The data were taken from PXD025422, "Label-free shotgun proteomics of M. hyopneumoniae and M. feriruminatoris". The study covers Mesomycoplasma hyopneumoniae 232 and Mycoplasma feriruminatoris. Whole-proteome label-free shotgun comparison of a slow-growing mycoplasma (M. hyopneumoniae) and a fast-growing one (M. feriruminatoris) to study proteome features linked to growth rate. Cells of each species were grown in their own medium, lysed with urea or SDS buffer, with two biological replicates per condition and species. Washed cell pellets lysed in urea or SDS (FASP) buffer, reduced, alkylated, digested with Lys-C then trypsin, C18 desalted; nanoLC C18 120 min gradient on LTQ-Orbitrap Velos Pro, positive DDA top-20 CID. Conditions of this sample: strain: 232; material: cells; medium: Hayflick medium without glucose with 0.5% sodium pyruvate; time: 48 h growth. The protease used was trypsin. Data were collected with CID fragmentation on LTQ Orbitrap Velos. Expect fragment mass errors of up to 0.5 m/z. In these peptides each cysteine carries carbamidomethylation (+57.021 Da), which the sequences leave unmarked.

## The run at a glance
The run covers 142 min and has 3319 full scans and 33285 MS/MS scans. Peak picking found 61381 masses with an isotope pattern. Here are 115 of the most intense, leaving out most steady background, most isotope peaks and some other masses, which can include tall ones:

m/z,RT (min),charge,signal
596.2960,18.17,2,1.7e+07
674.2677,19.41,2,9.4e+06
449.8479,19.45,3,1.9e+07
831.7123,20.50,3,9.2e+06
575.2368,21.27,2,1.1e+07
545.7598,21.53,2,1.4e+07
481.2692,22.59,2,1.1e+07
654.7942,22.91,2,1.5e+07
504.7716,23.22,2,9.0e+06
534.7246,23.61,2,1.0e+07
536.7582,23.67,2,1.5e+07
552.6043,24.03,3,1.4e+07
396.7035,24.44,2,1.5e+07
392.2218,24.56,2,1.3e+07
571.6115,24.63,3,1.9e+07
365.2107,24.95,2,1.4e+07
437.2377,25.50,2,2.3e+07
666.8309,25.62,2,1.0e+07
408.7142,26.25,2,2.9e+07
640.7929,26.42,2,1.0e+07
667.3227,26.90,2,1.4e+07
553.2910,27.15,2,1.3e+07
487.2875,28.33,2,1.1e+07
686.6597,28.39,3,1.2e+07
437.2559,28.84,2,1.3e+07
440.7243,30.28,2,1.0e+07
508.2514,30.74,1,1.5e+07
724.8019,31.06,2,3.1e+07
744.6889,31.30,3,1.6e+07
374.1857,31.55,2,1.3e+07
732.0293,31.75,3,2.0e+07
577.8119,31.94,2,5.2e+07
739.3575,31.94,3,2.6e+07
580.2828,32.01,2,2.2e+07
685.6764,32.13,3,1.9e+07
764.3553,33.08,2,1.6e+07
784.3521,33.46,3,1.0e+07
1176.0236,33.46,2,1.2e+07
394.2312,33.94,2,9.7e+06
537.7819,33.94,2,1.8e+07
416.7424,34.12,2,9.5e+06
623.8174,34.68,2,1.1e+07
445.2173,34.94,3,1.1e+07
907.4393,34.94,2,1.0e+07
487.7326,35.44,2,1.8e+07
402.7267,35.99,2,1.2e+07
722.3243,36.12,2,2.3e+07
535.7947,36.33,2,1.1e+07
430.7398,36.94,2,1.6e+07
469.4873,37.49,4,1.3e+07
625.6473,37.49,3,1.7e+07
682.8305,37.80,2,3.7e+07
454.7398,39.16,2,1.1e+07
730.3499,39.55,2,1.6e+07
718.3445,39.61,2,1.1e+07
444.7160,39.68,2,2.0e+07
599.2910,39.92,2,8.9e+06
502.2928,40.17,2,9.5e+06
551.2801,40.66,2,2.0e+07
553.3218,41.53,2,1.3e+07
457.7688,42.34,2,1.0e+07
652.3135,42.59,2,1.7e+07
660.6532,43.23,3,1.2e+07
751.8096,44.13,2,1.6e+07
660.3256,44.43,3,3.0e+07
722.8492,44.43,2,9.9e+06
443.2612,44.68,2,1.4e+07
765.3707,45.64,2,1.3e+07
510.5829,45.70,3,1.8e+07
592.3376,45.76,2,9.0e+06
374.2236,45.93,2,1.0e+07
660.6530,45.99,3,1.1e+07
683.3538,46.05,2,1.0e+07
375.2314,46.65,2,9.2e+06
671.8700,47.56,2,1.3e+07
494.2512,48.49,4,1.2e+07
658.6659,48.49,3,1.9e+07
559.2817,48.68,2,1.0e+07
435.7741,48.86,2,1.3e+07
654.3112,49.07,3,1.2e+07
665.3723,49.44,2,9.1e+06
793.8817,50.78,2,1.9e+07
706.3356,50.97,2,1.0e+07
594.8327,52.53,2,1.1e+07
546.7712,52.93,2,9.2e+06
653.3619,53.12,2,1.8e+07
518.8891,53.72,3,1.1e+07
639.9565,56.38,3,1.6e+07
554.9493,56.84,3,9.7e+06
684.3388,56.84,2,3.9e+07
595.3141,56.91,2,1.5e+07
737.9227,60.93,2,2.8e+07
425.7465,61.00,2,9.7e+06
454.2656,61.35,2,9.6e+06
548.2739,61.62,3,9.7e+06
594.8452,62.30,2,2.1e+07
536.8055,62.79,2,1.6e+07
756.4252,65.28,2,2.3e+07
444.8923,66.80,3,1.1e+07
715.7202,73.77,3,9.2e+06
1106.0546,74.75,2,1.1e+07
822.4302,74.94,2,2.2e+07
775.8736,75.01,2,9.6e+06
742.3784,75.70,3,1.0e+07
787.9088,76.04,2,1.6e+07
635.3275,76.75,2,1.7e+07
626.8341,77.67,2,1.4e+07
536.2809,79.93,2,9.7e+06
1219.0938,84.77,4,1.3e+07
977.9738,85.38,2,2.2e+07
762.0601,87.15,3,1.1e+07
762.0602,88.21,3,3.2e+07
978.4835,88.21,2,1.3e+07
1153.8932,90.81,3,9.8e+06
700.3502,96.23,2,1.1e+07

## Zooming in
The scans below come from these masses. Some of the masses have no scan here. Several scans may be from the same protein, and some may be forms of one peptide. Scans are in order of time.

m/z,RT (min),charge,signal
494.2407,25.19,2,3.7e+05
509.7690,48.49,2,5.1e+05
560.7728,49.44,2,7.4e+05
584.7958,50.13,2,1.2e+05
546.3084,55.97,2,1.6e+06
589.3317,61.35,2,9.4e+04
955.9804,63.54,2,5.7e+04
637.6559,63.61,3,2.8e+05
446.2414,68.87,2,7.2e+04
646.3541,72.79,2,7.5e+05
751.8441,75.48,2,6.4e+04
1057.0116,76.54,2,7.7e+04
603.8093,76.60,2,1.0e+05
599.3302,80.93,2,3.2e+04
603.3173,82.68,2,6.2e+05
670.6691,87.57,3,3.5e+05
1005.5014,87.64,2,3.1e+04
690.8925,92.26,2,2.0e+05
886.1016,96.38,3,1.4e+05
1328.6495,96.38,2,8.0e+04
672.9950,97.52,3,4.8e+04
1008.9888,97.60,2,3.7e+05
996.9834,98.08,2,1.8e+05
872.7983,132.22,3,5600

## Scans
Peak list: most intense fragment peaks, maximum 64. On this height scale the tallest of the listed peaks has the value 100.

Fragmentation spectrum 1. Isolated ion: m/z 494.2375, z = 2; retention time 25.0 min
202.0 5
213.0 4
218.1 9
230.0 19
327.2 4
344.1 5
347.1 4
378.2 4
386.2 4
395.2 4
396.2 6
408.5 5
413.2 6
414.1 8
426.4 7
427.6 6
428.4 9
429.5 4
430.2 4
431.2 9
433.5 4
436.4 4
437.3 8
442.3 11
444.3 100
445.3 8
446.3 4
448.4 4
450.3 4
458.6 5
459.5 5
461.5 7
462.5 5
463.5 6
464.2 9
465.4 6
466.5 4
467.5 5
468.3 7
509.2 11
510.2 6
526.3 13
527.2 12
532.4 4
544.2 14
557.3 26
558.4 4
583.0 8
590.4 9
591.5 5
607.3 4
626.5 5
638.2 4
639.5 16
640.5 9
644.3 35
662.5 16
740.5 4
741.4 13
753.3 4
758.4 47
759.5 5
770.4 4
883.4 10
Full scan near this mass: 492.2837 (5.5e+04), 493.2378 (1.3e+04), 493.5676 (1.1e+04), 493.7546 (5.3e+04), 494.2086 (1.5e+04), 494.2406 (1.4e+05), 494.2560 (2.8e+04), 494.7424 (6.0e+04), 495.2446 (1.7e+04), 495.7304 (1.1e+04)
Leading candidate: NDNSLPEAK
Posterior probability: 90%
Ions assigned: 218.1: y2+ | 347.1: y3+ | 444.3: y4+ | 557.3: y5+ | 644.3: y6+ | 758.4: y7+ | 230.0: b2+ | 344.1: b3+ | 431.2: b4+ | 544.2: b5+ | 770.4: b7+ | 741.4: y7-NH3+ | 428.4: y8-H2O++ | 213.0: b2-NH3+ | 327.2: b3-NH3+ | 413.2: b4-H2O+ | 414.1: b4-NH3+ | 526.3: b5-H2O+ | 753.3: b7-NH3+ | 202.0: a2+ | 445.3: y4+ M+1 | 558.4: y5+ M+1 | 759.5: y7+ M+1

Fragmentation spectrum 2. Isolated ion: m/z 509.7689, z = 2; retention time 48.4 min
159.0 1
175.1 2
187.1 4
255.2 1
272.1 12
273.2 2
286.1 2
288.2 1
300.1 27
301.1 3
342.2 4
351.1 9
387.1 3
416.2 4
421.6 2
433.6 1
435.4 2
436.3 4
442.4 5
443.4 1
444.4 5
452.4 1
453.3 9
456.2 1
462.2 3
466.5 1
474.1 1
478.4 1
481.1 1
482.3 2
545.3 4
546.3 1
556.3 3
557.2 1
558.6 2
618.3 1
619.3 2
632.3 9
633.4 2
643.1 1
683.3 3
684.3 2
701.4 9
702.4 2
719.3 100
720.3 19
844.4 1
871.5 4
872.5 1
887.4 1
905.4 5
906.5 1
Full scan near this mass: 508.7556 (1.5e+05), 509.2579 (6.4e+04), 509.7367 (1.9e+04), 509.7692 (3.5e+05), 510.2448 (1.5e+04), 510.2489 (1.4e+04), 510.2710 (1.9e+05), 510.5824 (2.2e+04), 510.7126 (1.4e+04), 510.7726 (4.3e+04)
Leading candidate: IWSSEQIR
Posterior probability: 99%
Ions assigned: 416.2: y3+ | 545.3: y4+ | 632.3: y5+ | 719.3: y6+ | 905.4: y7+ | 453.3: y7++ | 300.1: b2+ | 387.1: b3+ | 701.4: y6-H2O+ | 351.1: y6-H2O++ | 272.1: a2+ | 546.3: y4+ M+1 | 633.4: y5+ M+1 | 720.3: y6+ M+1 | 906.5: y7+ M+1

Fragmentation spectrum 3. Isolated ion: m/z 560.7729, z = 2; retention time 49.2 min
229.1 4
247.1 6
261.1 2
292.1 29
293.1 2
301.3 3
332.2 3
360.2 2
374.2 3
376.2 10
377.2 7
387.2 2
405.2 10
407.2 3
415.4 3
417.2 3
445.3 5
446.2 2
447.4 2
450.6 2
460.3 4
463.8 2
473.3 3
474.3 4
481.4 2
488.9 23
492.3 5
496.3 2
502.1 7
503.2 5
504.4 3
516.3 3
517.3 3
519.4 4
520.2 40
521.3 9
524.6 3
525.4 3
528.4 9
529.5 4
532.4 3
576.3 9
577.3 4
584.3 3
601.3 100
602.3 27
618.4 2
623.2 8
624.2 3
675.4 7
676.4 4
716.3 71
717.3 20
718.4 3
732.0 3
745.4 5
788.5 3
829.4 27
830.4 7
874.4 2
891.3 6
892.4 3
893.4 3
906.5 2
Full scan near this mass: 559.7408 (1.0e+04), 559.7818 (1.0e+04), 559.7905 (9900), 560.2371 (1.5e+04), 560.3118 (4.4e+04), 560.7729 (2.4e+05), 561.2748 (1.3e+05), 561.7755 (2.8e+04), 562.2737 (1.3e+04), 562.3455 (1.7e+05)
Leading candidate: SGFLDPQSNR
Posterior probability: 99%
Ions assigned: 376.2: y3+ | 601.3: y5+ | 716.3: y6+ | 829.4: y7+ | 488.9: y8++ | 292.1: b3+ | 405.2: b4+ | 520.2: b5+ | 745.4: b7+ | 584.3: y5-NH3+ | 387.2: b4-H2O+ | 521.3: b5+ M+1 | 602.3: y5+ M+1 | 717.3: y6+ M+1 | 830.4: y7+ M+1

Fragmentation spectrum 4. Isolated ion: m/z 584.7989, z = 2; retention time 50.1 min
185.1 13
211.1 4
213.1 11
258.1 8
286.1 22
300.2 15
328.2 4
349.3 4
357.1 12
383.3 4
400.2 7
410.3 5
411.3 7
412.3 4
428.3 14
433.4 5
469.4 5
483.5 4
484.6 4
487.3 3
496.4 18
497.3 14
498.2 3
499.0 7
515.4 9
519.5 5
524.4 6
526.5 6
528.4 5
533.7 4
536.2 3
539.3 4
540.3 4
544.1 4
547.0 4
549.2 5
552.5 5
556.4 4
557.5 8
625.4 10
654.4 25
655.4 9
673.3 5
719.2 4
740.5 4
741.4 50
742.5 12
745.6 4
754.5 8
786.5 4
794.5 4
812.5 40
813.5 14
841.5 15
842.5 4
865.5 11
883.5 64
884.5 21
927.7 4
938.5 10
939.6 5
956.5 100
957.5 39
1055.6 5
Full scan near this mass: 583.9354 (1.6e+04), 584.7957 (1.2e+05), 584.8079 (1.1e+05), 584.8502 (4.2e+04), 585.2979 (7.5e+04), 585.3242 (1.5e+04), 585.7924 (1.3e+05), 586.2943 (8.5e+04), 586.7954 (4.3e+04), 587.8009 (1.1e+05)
Leading candidate: DGIAASASFTTK
Posterior probability: 95%
Ions assigned: 349.3: y3+ | 496.4: y4+ | 654.4: y6+ | 741.4: y7+ | 812.5: y8+ | 883.5: y9+ | 286.1: b3+ | 357.1: b4+ | 428.3: b5+ | 515.4: b6+ | 673.3: b8+ | 794.5: y8-H2O+ | 865.5: y9-H2O+ | 410.3: b5-H2O+ | 258.1: a3+ | 400.2: a5+ | 487.3: a6+ | 742.5: y7+ M+1 | 813.5: y8+ M+1 | 884.5: y9+ M+1

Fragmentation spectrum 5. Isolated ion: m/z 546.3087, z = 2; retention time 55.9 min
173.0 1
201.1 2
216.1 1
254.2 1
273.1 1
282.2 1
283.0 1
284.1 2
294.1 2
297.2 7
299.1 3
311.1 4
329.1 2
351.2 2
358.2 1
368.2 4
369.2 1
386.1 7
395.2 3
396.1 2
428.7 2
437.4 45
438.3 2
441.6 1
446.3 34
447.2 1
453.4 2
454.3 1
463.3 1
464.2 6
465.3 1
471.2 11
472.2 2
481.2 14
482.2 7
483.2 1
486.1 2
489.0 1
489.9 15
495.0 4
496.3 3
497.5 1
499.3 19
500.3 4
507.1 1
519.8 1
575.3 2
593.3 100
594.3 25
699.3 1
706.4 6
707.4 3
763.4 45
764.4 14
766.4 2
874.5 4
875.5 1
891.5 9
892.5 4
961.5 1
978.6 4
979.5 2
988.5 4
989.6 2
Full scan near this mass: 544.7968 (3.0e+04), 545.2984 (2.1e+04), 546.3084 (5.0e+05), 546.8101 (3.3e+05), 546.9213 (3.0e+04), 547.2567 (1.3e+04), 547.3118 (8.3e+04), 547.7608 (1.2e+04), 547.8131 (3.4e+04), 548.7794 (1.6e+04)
Leading candidate: LSQGIPTTFK
Posterior probability: 99%
Ions assigned: 294.1: y2+ | 395.2: y3+ | 496.3: y4+ | 593.3: y5+ | 297.2: y5++ | 706.4: y6+ | 763.4: y7+ | 891.5: y8+ | 446.3: y8++ | 978.6: y9+ | 489.9: y9++ | 201.1: b2+ | 386.1: b4+ | 499.3: b5+ | 575.3: y5-H2O+ | 874.5: y8-NH3+ | 437.4: y8-H2O++ | 311.1: b3-H2O+ | 368.2: b4-H2O+ | 481.2: b5-H2O+ | 471.2: a5+ | 497.5: y4+ M+1 | 500.3: b5+ M+1 | 594.3: y5+ M+1 | 707.4: y6+ M+1 | 764.4: y7+ M+1 | 875.5: y8-NH3+ M+1 | 892.5: y8+ M+1 | 979.5: y9+ M+1

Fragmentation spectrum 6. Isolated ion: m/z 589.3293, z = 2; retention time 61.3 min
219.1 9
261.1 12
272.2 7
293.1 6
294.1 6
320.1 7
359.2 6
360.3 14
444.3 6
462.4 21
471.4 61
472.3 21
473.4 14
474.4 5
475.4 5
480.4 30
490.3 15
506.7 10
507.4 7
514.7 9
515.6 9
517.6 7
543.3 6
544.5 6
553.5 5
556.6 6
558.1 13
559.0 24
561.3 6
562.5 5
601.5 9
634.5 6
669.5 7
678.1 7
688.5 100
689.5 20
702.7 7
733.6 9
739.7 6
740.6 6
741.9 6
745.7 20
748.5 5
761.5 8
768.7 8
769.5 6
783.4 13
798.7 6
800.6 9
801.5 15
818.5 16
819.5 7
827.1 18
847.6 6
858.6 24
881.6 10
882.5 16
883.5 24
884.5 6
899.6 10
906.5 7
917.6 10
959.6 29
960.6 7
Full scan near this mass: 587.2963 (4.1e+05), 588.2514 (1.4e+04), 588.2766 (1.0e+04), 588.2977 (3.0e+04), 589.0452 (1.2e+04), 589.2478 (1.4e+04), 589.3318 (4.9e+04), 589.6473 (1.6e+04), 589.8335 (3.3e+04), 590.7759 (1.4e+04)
Leading candidate: FATGISQIVNK
Posterior probability: 99%
Ions assigned: 261.1: y2+ | 360.3: y3+ | 473.4: y4+ | 601.5: y5+ | 688.5: y6+ | 801.5: y7+ | 858.6: y8+ | 959.6: y9+ | 480.4: y9++ | 219.1: b2+ | 320.1: b3+ | 490.3: b5+ | 818.5: b8+ | 917.6: b9+ | 471.4: y9-H2O++ | 359.2: b4-H2O+ | 800.6: b8-H2O+ | 899.6: b9-H2O+ | 474.4: y4+ M+1 | 689.5: y6+ M+1 | 819.5: b8+ M+1 | 960.6: y9+ M+1

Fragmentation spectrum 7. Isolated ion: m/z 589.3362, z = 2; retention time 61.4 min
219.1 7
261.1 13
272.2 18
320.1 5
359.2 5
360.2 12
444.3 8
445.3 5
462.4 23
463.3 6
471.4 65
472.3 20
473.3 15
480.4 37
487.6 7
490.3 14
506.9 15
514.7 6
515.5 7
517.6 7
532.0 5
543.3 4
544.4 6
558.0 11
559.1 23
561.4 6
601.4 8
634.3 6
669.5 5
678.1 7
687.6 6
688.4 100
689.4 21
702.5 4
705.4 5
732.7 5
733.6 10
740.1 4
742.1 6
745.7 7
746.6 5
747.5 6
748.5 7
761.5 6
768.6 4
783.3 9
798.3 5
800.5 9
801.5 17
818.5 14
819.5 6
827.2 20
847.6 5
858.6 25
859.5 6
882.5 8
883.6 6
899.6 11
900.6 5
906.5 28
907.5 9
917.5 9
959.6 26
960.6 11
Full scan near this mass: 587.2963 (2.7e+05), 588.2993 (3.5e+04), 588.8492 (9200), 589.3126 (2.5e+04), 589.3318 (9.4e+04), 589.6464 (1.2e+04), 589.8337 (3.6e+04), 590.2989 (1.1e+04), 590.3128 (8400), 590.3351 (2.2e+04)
The same precursor as scan 6 and at about the same time. Recurring here: scan 6's y3+, y4+, y5+, y6+, y7+, y8+, y9+ and y9++.
Leading candidate: FATGISQIVNK
Posterior probability: 99%
Ions assigned: 261.1: y2+ | 360.2: y3+ | 473.3: y4+ | 601.4: y5+ | 688.4: y6+ | 801.5: y7+ | 858.6: y8+ | 959.6: y9+ | 480.4: y9++ | 219.1: b2+ | 320.1: b3+ | 490.3: b5+ | 705.4: b7+ | 818.5: b8+ | 917.5: b9+ | 471.4: y9-H2O++ | 359.2: b4-H2O+ | 800.5: b8-H2O+ | 899.6: b9-H2O+ | 689.4: y6+ M+1 | 819.5: b8+ M+1 | 859.5: y8+ M+1 | 960.6: y9+ M+1

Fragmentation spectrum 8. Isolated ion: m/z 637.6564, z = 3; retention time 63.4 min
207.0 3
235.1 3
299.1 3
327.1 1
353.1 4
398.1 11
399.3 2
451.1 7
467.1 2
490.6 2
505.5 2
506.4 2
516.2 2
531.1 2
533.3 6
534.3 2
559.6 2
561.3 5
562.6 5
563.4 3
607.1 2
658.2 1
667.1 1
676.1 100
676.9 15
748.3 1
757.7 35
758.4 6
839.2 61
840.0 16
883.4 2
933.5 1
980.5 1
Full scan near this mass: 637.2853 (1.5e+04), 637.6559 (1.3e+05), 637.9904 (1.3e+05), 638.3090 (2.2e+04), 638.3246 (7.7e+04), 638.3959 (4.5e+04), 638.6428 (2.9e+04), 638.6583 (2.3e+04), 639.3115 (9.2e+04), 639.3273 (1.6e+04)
Leading candidate: AYYYPEIKPQGEDLPK
Posterior probability: 99%
Ions assigned: 883.4: y8+ | 562.6: y10++ | 676.1: y12++ | 757.7: y13++ | 839.2: y14++ | 235.1: b2+ | 398.1: b3+ | 561.3: b4+ | 207.0: a2+ | 533.3: a4+ | 399.3: b3+ M+1

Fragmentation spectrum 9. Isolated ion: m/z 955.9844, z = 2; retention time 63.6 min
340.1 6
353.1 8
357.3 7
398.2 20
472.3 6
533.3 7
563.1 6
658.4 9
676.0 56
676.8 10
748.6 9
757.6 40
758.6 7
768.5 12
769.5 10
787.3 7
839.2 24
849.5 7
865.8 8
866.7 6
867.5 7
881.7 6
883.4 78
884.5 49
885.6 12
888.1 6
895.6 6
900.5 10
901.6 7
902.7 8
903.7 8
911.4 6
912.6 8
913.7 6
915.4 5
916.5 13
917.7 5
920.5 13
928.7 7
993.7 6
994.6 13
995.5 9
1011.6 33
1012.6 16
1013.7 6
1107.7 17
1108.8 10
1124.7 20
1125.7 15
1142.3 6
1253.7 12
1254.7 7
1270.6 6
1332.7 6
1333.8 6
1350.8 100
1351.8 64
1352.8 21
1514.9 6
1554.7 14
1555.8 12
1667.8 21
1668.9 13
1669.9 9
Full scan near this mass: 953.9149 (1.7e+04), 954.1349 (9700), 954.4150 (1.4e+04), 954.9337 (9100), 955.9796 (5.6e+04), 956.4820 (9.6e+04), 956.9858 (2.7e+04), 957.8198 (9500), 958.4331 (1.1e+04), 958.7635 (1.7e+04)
Same neutral mass as scan 8, at another charge and at about the same time. Recurring here: that scan's b3+, y8+, y12++, y13++ and y14++.
Leading candidate: AYYYPEIKPQGEDLPK
Posterior probability: 99%
Ions assigned: 357.3: y3+ | 472.3: y4+ | 883.4: y8+ | 1011.6: y9+ | 1124.7: y10+ | 1253.7: y11+ | 1350.8: y12+ | 676.0: y12++ | 757.6: y13++ | 839.2: y14++ | 920.5: y15++ | 398.2: b3+ | 787.3: b6+ | 900.5: b7+ | 1554.7: b13+ | 1667.8: b14+ | 768.5: y7-H2O+ | 993.7: y9-H2O+ | 994.6: y9-NH3+ | 1332.7: y12-H2O+ | 748.6: y13-H2O++ | 533.3: a4+ | 658.4: b5+ or y6+ | 1107.7: y10-NH3+ or b9-H2O+ | 884.5: y8+ M+1 | 901.6: b7+ M+1 | 995.5: y9-NH3+ M+1 | 1012.6: y9+ M+1 | 1254.7: y11+ M+1 | 1351.8: y12+ M+1 | 1555.8: b13+ M+1 | 1668.9: b14+ M+1

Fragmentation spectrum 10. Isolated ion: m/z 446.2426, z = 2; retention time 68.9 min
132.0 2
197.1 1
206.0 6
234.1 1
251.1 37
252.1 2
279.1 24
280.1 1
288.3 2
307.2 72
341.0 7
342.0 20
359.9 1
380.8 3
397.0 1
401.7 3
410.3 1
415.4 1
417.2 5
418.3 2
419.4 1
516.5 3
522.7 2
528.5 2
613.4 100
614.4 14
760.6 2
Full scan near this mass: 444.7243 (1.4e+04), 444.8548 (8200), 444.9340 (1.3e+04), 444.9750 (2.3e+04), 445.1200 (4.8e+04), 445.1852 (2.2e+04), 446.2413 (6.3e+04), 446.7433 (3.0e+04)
Leading candidate: MFPVELR
Posterior probability: 99%
Ions assigned: 288.3: y2+ | 417.2: y3+ | 516.5: y4+ | 613.4: y5+ | 307.2: y5++ | 760.6: y6+ | 380.8: y6++ | 279.1: b2+ | 251.1: a2+ | 614.4: y5+ M+1

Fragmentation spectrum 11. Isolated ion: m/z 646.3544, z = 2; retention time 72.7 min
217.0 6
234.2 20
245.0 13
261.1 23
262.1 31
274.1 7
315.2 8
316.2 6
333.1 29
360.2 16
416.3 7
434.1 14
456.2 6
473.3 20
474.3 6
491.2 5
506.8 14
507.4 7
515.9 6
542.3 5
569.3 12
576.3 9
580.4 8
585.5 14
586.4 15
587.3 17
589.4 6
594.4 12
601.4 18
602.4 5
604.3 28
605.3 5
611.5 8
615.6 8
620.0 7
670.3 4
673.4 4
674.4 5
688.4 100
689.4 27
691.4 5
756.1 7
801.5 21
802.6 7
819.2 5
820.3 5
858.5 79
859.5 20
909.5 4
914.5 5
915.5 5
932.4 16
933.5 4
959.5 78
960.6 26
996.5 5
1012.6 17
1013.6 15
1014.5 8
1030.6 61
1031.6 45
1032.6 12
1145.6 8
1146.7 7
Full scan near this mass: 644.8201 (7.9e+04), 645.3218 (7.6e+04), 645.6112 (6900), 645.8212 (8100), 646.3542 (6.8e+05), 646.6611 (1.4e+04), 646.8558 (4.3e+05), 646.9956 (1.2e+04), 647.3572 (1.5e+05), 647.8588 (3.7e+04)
Relative to scan 7, this peptide measures about 114.04 Da heavier. Recurring here: that scan's y2+, y3+, y4+, y5+, y6+, y7+, y8+ and y9+. Moved by the same mass: that scan's b2+ to 333.1 (b3+ here), b3+ to 434.1 (b4+ here), b5+ to 604.3 (b6+ here), b7+ to 819.2 (b8+ here), b8+ to 932.4 (b9+ here).
Leading candidate: NFATGISQIVNK
Posterior probability: 99%
Ions assigned: 261.1: y2+ | 360.2: y3+ | 473.3: y4+ | 601.4: y5+ | 688.4: y6+ | 801.5: y7+ | 858.5: y8+ | 959.5: y9+ | 1030.6: y10+ | 515.9: y10++ | 589.4: y11++ | 262.1: b2+ | 333.1: b3+ | 434.1: b4+ | 491.2: b5+ | 604.3: b6+ | 691.4: b7+ | 819.2: b8+ | 932.4: b9+ | 1145.6: b11+ | 456.2: y4-NH3+ | 670.3: y6-H2O+ | 1012.6: y10-H2O+ | 506.8: y10-H2O++ | 580.4: y11-H2O++ | 245.0: b2-NH3+ | 315.2: b3-H2O+ | 416.3: b4-H2O+ | 586.4: b6-H2O+ | 587.3: b6-NH3+ | 673.4: b7-H2O+ | 674.4: b7-NH3+ | 914.5: b9-H2O+ | 915.5: b9-NH3+ | 234.2: a2+ | 576.3: a6+ | 602.4: y5+ M+1 | 605.3: b6+ M+1 | 689.4: y6+ M+1 | 802.6: y7+ M+1 | 859.5: y8+ M+1 | 933.5: b9+ M+1 | 960.6: y9+ M+1 | 1146.7: b11+ M+1

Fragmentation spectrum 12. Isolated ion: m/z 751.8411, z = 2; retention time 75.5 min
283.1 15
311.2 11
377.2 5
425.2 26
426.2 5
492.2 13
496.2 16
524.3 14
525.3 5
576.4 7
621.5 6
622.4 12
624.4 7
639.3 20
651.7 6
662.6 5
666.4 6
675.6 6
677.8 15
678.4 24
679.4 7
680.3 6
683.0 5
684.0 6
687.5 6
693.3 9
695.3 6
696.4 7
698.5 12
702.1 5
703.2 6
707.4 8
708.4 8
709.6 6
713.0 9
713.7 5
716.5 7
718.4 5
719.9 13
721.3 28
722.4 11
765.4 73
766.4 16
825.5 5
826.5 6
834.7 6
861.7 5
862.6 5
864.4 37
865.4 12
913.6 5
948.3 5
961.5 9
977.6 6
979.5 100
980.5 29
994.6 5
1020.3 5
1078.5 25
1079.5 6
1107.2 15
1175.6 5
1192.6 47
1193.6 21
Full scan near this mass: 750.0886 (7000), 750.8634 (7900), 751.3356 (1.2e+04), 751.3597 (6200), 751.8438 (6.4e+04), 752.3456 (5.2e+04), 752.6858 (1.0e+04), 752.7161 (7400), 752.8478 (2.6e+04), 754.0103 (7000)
Leading candidate: FYNVDVSWDETK
Posterior probability: 99%
Ions assigned: 377.2: y3+ | 492.2: y4+ | 678.4: y5+ | 765.4: y6+ | 864.4: y7+ | 979.5: y8+ | 1078.5: y9+ | 1192.6: y10+ | 311.2: b2+ | 425.2: b3+ | 524.3: b4+ | 639.3: b5+ | 825.5: b7+ | 961.5: y8-H2O+ | 1175.6: y10-NH3+ | 622.4: b5-NH3+ | 721.3: b6-NH3+ | 283.1: a2+ | 496.2: a4+ | 426.2: b3+ M+1 | 525.3: b4+ M+1 | 679.4: y5+ M+1 | 722.4: b6-NH3+ M+1 | 766.4: y6+ M+1 | 865.4: y7+ M+1 | 980.5: y8+ M+1 | 1079.5: y9+ M+1 | 1193.6: y10+ M+1

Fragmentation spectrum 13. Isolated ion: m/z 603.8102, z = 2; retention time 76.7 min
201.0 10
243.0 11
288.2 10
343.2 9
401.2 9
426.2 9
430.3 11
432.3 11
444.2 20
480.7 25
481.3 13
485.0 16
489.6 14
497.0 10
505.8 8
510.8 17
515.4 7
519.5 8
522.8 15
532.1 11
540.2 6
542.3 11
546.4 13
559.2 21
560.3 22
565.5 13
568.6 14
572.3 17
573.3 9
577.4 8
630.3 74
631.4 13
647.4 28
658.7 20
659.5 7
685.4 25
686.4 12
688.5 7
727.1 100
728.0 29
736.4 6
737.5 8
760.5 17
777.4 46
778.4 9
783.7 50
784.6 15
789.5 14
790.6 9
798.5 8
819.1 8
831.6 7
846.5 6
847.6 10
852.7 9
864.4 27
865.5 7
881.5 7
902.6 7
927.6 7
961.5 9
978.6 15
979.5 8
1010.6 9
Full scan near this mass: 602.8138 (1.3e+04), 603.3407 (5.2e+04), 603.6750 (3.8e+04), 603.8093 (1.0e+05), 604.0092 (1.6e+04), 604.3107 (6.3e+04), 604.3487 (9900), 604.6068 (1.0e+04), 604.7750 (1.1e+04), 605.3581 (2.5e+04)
Leading candidate: DLNSFN[+0.9840]NLLR
Posterior probability: 85%
Competing matches: DLNSFNN[+0.9840]LLR (confidence 10%)
Ions assigned (top candidate): 288.2: y2+ | 401.2: y3+ | 515.4: y4+ | 630.3: y5+ | 777.4: y6+ | 864.4: y7+ | 978.6: y8+ | 546.4: y9++ | 343.2: b3+ | 430.3: b4+ | 577.4: b5+ | 846.5: y7-H2O+ | 961.5: y8-NH3+ | 559.2: b5-H2O+ | 560.3: b5-NH3+ | 201.0: a2+ | 631.4: y5+ M+1 | 778.4: y6+ M+1 | 865.5: y7+ M+1 | 979.5: y8+ M+1

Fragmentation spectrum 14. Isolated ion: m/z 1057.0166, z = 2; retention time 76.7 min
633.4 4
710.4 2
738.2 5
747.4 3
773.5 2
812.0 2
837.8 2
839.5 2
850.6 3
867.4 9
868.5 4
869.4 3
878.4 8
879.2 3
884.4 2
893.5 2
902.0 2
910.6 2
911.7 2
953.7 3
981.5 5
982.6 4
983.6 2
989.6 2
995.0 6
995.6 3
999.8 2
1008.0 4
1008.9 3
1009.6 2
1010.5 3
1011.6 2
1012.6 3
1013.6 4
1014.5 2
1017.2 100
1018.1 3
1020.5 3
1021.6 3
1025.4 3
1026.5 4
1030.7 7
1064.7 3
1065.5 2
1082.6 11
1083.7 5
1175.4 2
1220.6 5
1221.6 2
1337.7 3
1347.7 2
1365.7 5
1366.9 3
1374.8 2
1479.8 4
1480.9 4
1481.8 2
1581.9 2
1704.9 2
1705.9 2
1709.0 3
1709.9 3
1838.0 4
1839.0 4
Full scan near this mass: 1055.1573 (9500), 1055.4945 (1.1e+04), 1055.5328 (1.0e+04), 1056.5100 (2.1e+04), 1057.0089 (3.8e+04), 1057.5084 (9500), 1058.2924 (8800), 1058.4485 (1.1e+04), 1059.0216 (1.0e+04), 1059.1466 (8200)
Leading candidate: RAYFSLENTPWNTQEQK isolated at M+1
Posterior probability: 99%
Ions assigned: 633.4: y5+ | 747.4: y6+ | 1030.7: y8+ | 1374.8: y11+ | 867.4: b7+ | 981.5: b8+ | 1082.6: b9+ | 1365.7: b11+ | 1479.8: b12+ | 1709.0: b14+ | 1838.0: b15+ | 1012.6: y8-H2O+ | 1013.6: y8-NH3+ | 1704.9: y14-NH3+ | 850.6: b7-NH3+ | 1064.7: b9-H2O+ | 1347.7: b11-H2O+ | 710.4: a6+ | 839.5: a7+ | 1337.7: a11+ | 868.5: b7+ M+1 | 1014.5: y8-NH3+ M+1 | 1083.7: b9+ M+1 | 1366.9: b11+ M+1 | 1480.9: b12+ M+1 | 1705.9: y14-NH3+ M+1 | 1709.9: b14+ M+1 | 1839.0: b15+ M+1

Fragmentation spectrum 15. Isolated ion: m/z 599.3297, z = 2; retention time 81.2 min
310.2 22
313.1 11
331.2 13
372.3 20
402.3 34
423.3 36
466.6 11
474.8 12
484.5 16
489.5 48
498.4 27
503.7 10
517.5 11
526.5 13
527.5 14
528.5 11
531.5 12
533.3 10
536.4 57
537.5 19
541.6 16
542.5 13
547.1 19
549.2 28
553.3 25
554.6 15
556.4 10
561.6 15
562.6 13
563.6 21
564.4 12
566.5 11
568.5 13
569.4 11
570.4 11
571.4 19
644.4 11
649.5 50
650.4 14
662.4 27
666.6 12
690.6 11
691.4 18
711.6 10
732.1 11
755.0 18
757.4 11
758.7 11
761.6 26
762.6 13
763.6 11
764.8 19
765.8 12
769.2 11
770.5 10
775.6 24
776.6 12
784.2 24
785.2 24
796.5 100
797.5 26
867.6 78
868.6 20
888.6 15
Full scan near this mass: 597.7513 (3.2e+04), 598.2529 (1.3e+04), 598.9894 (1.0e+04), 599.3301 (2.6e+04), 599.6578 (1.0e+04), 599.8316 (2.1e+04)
Leading candidate: DSQAFIILYK
Posterior probability: 99%
Ions assigned: 310.2: y2+ | 423.3: y3+ | 536.4: y4+ | 649.5: y5+ | 796.5: y6+ | 867.6: y7+ | 331.2: b3+ | 402.3: b4+ | 549.2: b5+ | 662.4: b6+ | 888.6: b8+ | 313.1: b3-H2O+ | 644.4: b6-H2O+ | 537.5: y4+ M+1 | 650.4: y5+ M+1 | 797.5: y6+ M+1 | 868.6: y7+ M+1

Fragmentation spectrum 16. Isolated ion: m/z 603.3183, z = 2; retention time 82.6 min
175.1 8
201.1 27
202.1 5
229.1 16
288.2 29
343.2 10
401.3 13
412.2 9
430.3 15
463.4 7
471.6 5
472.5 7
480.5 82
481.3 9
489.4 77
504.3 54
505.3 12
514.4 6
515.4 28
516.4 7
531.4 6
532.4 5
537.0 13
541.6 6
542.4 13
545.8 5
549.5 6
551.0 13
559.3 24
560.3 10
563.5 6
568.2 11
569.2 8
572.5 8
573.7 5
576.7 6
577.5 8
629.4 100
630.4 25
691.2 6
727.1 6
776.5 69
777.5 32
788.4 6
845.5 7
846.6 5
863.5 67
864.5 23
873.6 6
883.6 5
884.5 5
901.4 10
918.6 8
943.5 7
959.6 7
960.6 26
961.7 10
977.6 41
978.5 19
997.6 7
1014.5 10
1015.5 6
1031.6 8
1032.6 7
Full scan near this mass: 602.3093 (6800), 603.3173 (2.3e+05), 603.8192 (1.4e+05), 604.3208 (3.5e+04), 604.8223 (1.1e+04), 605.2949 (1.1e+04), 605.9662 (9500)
Against scan 13, this peptide measures about 0.98 Da lighter. The peaks in common include that scan's b3+, b4+, y2+, y3+ and y4+.
Leading candidate: DLNSFNNLLR
Posterior probability: 99%
Ions assigned: 175.1: y1+ | 288.2: y2+ | 401.3: y3+ | 515.4: y4+ | 629.4: y5+ | 776.5: y6+ | 863.5: y7+ | 977.6: y8+ | 489.4: y8++ | 229.1: b2+ | 343.2: b3+ | 430.3: b4+ | 691.2: b6+ | 918.6: b8+ | 1031.6: b9+ | 845.5: y7-H2O+ | 959.6: y8-H2O+ | 960.6: y8-NH3+ | 480.5: y8-H2O++ | 537.0: y9-H2O++ | 412.2: b4-H2O+ | 559.3: b5-H2O+ | 788.4: b7-NH3+ | 901.4: b8-NH3+ | 1014.5: b9-NH3+ | 201.1: a2+ | 516.4: y4+ M+1 | 630.4: y5+ M+1 | 777.5: y6+ M+1 | 864.5: y7+ M+1 | 961.7: y8-NH3+ M+1 | 978.5: y8+ M+1 | 1015.5: b9-NH3+ M+1 | 1032.6: b9+ M+1

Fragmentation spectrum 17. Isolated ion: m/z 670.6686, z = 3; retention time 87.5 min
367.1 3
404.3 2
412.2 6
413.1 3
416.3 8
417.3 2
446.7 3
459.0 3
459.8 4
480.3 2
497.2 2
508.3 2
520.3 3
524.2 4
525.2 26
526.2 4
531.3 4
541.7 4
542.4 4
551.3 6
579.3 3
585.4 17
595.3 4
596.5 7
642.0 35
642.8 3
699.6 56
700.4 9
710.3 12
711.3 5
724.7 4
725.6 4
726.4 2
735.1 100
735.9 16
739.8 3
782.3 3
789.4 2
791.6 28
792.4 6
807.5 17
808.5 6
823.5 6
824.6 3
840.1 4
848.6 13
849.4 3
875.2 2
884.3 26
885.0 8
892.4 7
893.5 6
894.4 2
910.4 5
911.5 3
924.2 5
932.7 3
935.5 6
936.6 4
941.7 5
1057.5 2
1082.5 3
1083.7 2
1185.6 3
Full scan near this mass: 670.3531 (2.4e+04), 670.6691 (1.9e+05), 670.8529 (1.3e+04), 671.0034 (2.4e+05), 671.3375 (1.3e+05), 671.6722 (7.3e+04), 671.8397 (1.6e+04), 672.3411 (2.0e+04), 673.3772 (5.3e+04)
Leading candidate: QDANLADLSFQFEDLRK
Posterior probability: 99%
Ions assigned: 416.3: y3+ | 531.3: y4+ | 807.5: y6+ | 935.5: y7+ | 1082.5: y8+ | 585.4: y9++ | 642.0: y10++ | 699.6: y11++ | 735.1: y12++ | 791.6: y13++ | 848.6: y14++ | 884.3: y15++ | 941.7: y16++ | 524.2: b5-H2O+ | 525.2: b5-NH3+ | 595.3: b6-H2O+ | 710.3: b7-H2O+ | 417.3: y3+ M+1 | 526.2: b5-NH3+ M+1 | 808.5: y6+ M+1 | 936.6: y7+ M+1 | 1083.7: y8+ M+1

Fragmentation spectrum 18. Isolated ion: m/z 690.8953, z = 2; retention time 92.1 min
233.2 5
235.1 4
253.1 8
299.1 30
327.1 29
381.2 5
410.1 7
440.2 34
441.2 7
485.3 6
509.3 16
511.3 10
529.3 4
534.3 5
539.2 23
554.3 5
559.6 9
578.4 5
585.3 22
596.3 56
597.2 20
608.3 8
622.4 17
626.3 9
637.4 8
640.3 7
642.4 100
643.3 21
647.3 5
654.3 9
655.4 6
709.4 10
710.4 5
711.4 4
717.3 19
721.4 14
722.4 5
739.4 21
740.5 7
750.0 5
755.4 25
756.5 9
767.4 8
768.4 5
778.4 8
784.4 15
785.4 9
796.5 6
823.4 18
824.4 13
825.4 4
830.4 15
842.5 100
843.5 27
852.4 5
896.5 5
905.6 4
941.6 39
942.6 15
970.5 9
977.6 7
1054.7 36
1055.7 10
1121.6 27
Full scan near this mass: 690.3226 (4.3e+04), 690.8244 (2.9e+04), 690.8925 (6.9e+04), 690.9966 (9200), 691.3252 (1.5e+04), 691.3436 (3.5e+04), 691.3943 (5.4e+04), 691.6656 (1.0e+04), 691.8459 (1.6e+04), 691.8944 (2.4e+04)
Leading candidate: YYLVSLGPDLIK
Posterior probability: 99%
Ions assigned: 585.3: y5+ | 642.4: y6+ | 755.4: y7+ | 842.5: y8+ | 941.6: y9+ | 1054.7: y10+ | 327.1: b2+ | 440.2: b3+ | 539.2: b4+ | 626.3: b5+ | 739.4: b6+ | 796.5: b7+ | 1121.6: b10+ | 608.3: b5-H2O+ | 721.4: b6-H2O+ | 778.4: b7-H2O+ | 299.1: a2+ | 511.3: a4+ | 441.2: b3+ M+1 | 643.3: y6+ M+1 | 740.5: b6+ M+1 | 756.5: y7+ M+1 | 843.5: y8+ M+1 | 942.6: y9+ M+1 | 1055.7: y10+ M+1

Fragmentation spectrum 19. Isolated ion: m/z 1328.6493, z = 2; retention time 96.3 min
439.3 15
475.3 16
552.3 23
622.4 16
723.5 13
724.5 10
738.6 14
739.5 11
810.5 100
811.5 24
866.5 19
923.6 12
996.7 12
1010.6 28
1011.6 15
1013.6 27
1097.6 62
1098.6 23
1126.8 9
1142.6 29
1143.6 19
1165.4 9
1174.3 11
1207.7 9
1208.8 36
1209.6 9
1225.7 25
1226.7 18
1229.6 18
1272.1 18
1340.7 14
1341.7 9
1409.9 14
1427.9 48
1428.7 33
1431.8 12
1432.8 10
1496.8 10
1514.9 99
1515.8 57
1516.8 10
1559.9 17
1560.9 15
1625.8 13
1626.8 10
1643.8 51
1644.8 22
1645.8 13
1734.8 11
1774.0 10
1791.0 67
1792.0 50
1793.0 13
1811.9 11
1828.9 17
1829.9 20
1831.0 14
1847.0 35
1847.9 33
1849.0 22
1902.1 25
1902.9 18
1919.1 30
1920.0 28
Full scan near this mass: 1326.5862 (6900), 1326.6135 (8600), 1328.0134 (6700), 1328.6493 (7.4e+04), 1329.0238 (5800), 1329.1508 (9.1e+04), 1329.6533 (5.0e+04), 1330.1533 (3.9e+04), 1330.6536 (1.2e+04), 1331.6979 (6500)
Leading candidate: NPVQIWQFESSDQSSISTFSQLK
Posterior probability: 99%
Ions assigned: 475.3: y4+ | 622.4: y5+ | 723.5: y6+ | 810.5: y7+ | 923.6: y8+ | 1010.6: y9+ | 1097.6: y10+ | 1225.7: y11+ | 1340.7: y12+ | 1427.9: y13+ | 1514.9: y14+ | 1643.8: y15+ | 1791.0: y16+ | 1919.1: y17+ | 439.3: b4+ | 552.3: b5+ | 738.6: b6+ | 866.5: b7+ | 1013.6: b8+ | 1142.6: b9+ | 1229.6: b10+ | 1431.8: b12+ | 1559.9: b13+ | 1847.0: b16+ | 1207.7: y11-H2O+ | 1496.8: y14-H2O+ | 1625.8: y15-H2O+ | 996.7: b8-NH3+ | 1828.9: b16-H2O+ | 811.5: y7+ M+1 | 1011.6: y9+ M+1 | 1098.6: y10+ M+1 | 1143.6: b9+ M+1 | 1226.7: y11+ M+1 | 1341.7: y12+ M+1 | 1428.7: y13+ M+1 | 1432.8: b12+ M+1 | 1515.8: y14+ M+1 | 1560.9: b13+ M+1 | 1626.8: y15-H2O+ M+1 | 1644.8: y15+ M+1 | 1792.0: y16+ M+1 | 1847.9: b16+ M+1 | 1920.0: y17+ M+1

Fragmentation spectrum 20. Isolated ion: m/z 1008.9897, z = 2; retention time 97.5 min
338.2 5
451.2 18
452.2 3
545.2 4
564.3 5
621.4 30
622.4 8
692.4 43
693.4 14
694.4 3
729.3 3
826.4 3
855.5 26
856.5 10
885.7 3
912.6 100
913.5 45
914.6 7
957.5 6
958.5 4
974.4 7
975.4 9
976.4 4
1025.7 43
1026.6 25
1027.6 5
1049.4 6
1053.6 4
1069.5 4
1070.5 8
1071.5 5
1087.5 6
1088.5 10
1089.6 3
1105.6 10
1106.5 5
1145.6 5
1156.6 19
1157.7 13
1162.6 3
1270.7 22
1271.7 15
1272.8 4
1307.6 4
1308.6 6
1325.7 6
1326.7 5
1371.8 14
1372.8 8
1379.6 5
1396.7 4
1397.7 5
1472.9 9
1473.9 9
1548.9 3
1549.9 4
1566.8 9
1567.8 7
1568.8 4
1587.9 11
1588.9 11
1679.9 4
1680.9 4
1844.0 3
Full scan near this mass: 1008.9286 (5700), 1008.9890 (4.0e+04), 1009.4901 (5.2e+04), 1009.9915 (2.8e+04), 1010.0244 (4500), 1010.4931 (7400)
Leading candidate: NDSLDTTNMLGYAGILYR
Posterior probability: 99%
Ions assigned: 338.2: y2+ | 451.2: y3+ | 564.3: y4+ | 621.4: y5+ | 692.4: y6+ | 855.5: y7+ | 912.6: y8+ | 1025.7: y9+ | 1156.6: y10+ | 1270.7: y11+ | 1371.8: y12+ | 1472.9: y13+ | 1587.9: y14+ | 545.2: b5+ | 1105.6: b10+ | 1162.6: b11+ | 1325.7: b12+ | 1396.7: b13+ | 1566.8: b15+ | 1679.9: b16+ | 729.3: b7-H2O+ | 974.4: b9-H2O+ | 975.4: b9-NH3+ | 1087.5: b10-H2O+ | 1088.5: b10-NH3+ | 1145.6: b11-NH3+ | 1307.6: b12-H2O+ | 1308.6: b12-NH3+ | 1379.6: b13-NH3+ | 1548.9: b15-H2O+ | 1549.9: b15-NH3+ | 452.2: y3+ M+1 | 622.4: y5+ M+1 | 693.4: y6+ M+1 | 856.5: y7+ M+1 | 913.5: y8+ M+1 | 976.4: b9-NH3+ M+1 | 1026.6: y9+ M+1 | 1089.6: b10-NH3+ M+1 | 1106.5: b10+ M+1 | 1157.7: y10+ M+1 | 1271.7: y11+ M+1 | 1326.7: b12+ M+1 | 1372.8: y12+ M+1 | 1473.9: y13+ M+1 | 1567.8: b15+ M+1 | 1588.9: y14+ M+1 | 1680.9: b16+ M+1

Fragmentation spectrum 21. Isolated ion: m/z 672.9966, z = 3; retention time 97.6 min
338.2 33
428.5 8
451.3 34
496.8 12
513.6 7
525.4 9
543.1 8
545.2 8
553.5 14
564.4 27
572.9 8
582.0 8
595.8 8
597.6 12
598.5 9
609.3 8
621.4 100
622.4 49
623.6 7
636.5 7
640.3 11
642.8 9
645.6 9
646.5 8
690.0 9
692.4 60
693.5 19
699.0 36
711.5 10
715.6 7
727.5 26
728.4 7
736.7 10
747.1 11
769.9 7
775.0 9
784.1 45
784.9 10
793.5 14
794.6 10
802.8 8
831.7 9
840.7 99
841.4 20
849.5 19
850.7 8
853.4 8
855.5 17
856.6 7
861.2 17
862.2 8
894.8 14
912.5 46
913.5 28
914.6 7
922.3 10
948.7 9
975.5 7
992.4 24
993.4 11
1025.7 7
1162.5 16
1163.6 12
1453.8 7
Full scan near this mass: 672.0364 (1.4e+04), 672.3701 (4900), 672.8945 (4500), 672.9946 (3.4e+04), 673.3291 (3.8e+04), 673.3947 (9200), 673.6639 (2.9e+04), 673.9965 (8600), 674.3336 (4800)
The same neutral mass as scan 20, in a different charge state and at about the same time. Recurring here: that scan's y2+, y3+, y4+, y5+, y6+, y7+, y8+ and y9+.
Leading candidate: NDSLDTTNMLGYAGILYR
Posterior probability: 99%
Ions assigned: 338.2: y2+ | 451.3: y3+ | 564.4: y4+ | 621.4: y5+ | 692.4: y6+ | 855.5: y7+ | 428.5: y7++ | 912.5: y8+ | 1025.7: y9+ | 513.6: y9++ | 894.8: y16++ | 545.2: b5+ | 992.4: b9+ | 496.8: b9++ | 553.5: b10++ | 1162.5: b11+ | 582.0: b11++ | 699.0: b13++ | 1453.8: b14+ | 727.5: b14++ | 784.1: b15++ | 840.7: b16++ | 922.3: b17++ | 975.5: b9-NH3+ | 572.9: b11-H2O++ | 690.0: b13-H2O++ | 775.0: b15-H2O++ | 622.4: y5+ M+1 | 693.5: y6+ M+1 | 856.6: y7+ M+1 | 913.5: y8+ M+1 | 993.4: b9+ M+1 | 1163.6: b11+ M+1

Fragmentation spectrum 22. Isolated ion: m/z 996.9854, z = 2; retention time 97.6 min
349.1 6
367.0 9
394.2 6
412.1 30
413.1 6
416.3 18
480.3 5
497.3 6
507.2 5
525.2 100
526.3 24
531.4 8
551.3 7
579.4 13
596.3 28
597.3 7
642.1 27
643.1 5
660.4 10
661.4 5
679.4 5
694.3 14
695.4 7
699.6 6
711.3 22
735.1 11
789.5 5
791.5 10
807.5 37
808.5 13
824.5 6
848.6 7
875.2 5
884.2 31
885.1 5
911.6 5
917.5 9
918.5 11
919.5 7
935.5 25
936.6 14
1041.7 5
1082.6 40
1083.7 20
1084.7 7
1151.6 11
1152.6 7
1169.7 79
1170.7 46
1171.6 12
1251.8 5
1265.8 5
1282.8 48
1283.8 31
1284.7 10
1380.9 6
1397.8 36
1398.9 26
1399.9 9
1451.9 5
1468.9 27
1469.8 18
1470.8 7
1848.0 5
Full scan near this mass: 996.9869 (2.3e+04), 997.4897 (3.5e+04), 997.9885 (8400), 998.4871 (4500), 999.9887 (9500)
Against scan 17, this peptide measures about 17.03 Da lighter. Shared peaks include scan 17's y7+, y8+, y10++, y11++, y12++, y13++, y14++ and y15++.
Leading candidate: [-17.0265]-QDANLADLSFQFEDLRK
Posterior probability: 99%
Ions assigned: 416.3: y3+ | 531.4: y4+ | 660.4: y5+ | 807.5: y6+ | 935.5: y7+ | 1082.6: y8+ | 1169.7: y9+ | 1282.8: y10+ | 642.1: y10++ | 1397.8: y11+ | 699.6: y11++ | 1468.9: y12+ | 735.1: y12++ | 791.5: y13++ | 848.6: y14++ | 884.2: y15++ | 412.1: b4+ | 525.2: b5+ | 596.3: b6+ | 711.3: b7+ | 824.5: b8+ | 911.6: b9+ | 789.5: y6-H2O+ | 917.5: y7-H2O+ | 918.5: y7-NH3+ | 1151.6: y9-H2O+ | 1451.9: y12-NH3+ | 394.2: b4-H2O+ | 507.2: b5-H2O+ | 579.4: b6-NH3+ | 694.3: b7-NH3+ | 497.3: a5+ | 413.1: b4+ M+1 | 526.3: b5+ M+1 | 597.3: b6+ M+1 | 661.4: y5+ M+1 | 695.4: b7-NH3+ M+1 | 808.5: y6+ M+1 | 919.5: y7-NH3+ M+1 | 936.6: y7+ M+1 | 1083.7: y8+ M+1 | 1170.7: y9+ M+1 | 1283.8: y10+ M+1 | 1398.9: y11+ M+1 | 1469.8: y12+ M+1

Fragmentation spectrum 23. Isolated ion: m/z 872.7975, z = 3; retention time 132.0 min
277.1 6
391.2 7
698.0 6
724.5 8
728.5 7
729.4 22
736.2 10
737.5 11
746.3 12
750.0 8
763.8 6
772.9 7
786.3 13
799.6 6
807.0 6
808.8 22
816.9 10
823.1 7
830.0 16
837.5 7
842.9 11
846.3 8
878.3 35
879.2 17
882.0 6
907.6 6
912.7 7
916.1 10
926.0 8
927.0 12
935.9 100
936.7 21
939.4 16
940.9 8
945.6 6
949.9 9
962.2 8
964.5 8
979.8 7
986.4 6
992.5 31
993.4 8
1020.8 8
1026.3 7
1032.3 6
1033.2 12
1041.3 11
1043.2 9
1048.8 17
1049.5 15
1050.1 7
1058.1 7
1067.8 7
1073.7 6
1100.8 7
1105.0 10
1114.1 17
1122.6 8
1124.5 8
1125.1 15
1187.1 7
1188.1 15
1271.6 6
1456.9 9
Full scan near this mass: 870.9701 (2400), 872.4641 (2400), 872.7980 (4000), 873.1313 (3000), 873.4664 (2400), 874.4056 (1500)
Leading candidate: EIFENIDPN[+0.9840]SPDFFLIHLLLTK
Posterior probability: 80%
Competing matches: EIFENIDPNSPDFFLIHLLLTK isolated at M+1 (confidence 10%)
Ions assigned (top candidate): 724.5: y6+ | 837.5: y7+ | 1456.9: y12+ | 772.9: y13++ | 878.3: y15++ | 935.9: y16++ | 992.5: y17++ | 1049.5: y18++ | 1114.1: y19++ | 746.3: b6+ | 927.0: y16-H2O++ | 1105.0: y19-H2O++ | 729.4: b6-NH3+ or y12++ | 830.0: y14++ or y21+++

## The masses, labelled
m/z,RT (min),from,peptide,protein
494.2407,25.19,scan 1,NDNSLPEAK,mhp364
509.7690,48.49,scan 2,IWSSEQIR,mhp364
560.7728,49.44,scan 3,SGFLDPQSNR,mhp364
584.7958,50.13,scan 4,DGIAASASFTTK,mhp364
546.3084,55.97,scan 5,LSQGIPTTFK,mhp364
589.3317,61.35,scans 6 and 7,FATGISQIVNK,mhp364
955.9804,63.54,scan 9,AYYYPEIKPQGEDLPK,mhp364
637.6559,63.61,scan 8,AYYYPEIKPQGEDLPK,mhp364
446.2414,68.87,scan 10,MFPVELR,mhp364
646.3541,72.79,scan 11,NFATGISQIVNK,mhp364
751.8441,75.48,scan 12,FYNVDVSWDETK,mhp364
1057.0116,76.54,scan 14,RAYFSLENTPWNTQEQK isolated at M+1,mhp364
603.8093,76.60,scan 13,DLNSFN[+0.9840]NLLR (site uncertain),mhp364
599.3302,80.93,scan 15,DSQAFIILYK,mhp364
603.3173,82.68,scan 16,DLNSFNNLLR,mhp364
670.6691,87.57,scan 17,QDANLADLSFQFEDLRK,mhp364
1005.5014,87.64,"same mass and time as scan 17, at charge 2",QDANLADLSFQFEDLRK,mhp364
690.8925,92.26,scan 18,YYLVSLGPDLIK,mhp364
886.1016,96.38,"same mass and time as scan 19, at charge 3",NPVQIWQFESSDQSSISTFSQLK,mhp364
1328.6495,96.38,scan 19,NPVQIWQFESSDQSSISTFSQLK,mhp364
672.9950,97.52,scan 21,NDSLDTTNMLGYAGILYR,mhp364
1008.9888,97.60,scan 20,NDSLDTTNMLGYAGILYR,mhp364
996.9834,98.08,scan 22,[-17.0265]-QDANLADLSFQFEDLRK,mhp364
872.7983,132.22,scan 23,EIFENIDPN[+0.9840]SPDFFLIHLLLTK (uncertain),mhp364

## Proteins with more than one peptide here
- Scans 1, 2, 3, 4, 5, 6, 7, 8, 9, 10, 11, 12, 13, 14, 15, 16, 17, 18, 19, 20, 21, 22 and 23: 18 peptides of P60-like lipoprotein (mhp364, Q600U0, Mesomycoplasma hyopneumoniae). These scans cover residues 142-163, 169-180, 187-243, 246-255, 276-310, 316-333, 343-349, 370-378, 411-448 and 476-492 of its 532 residues.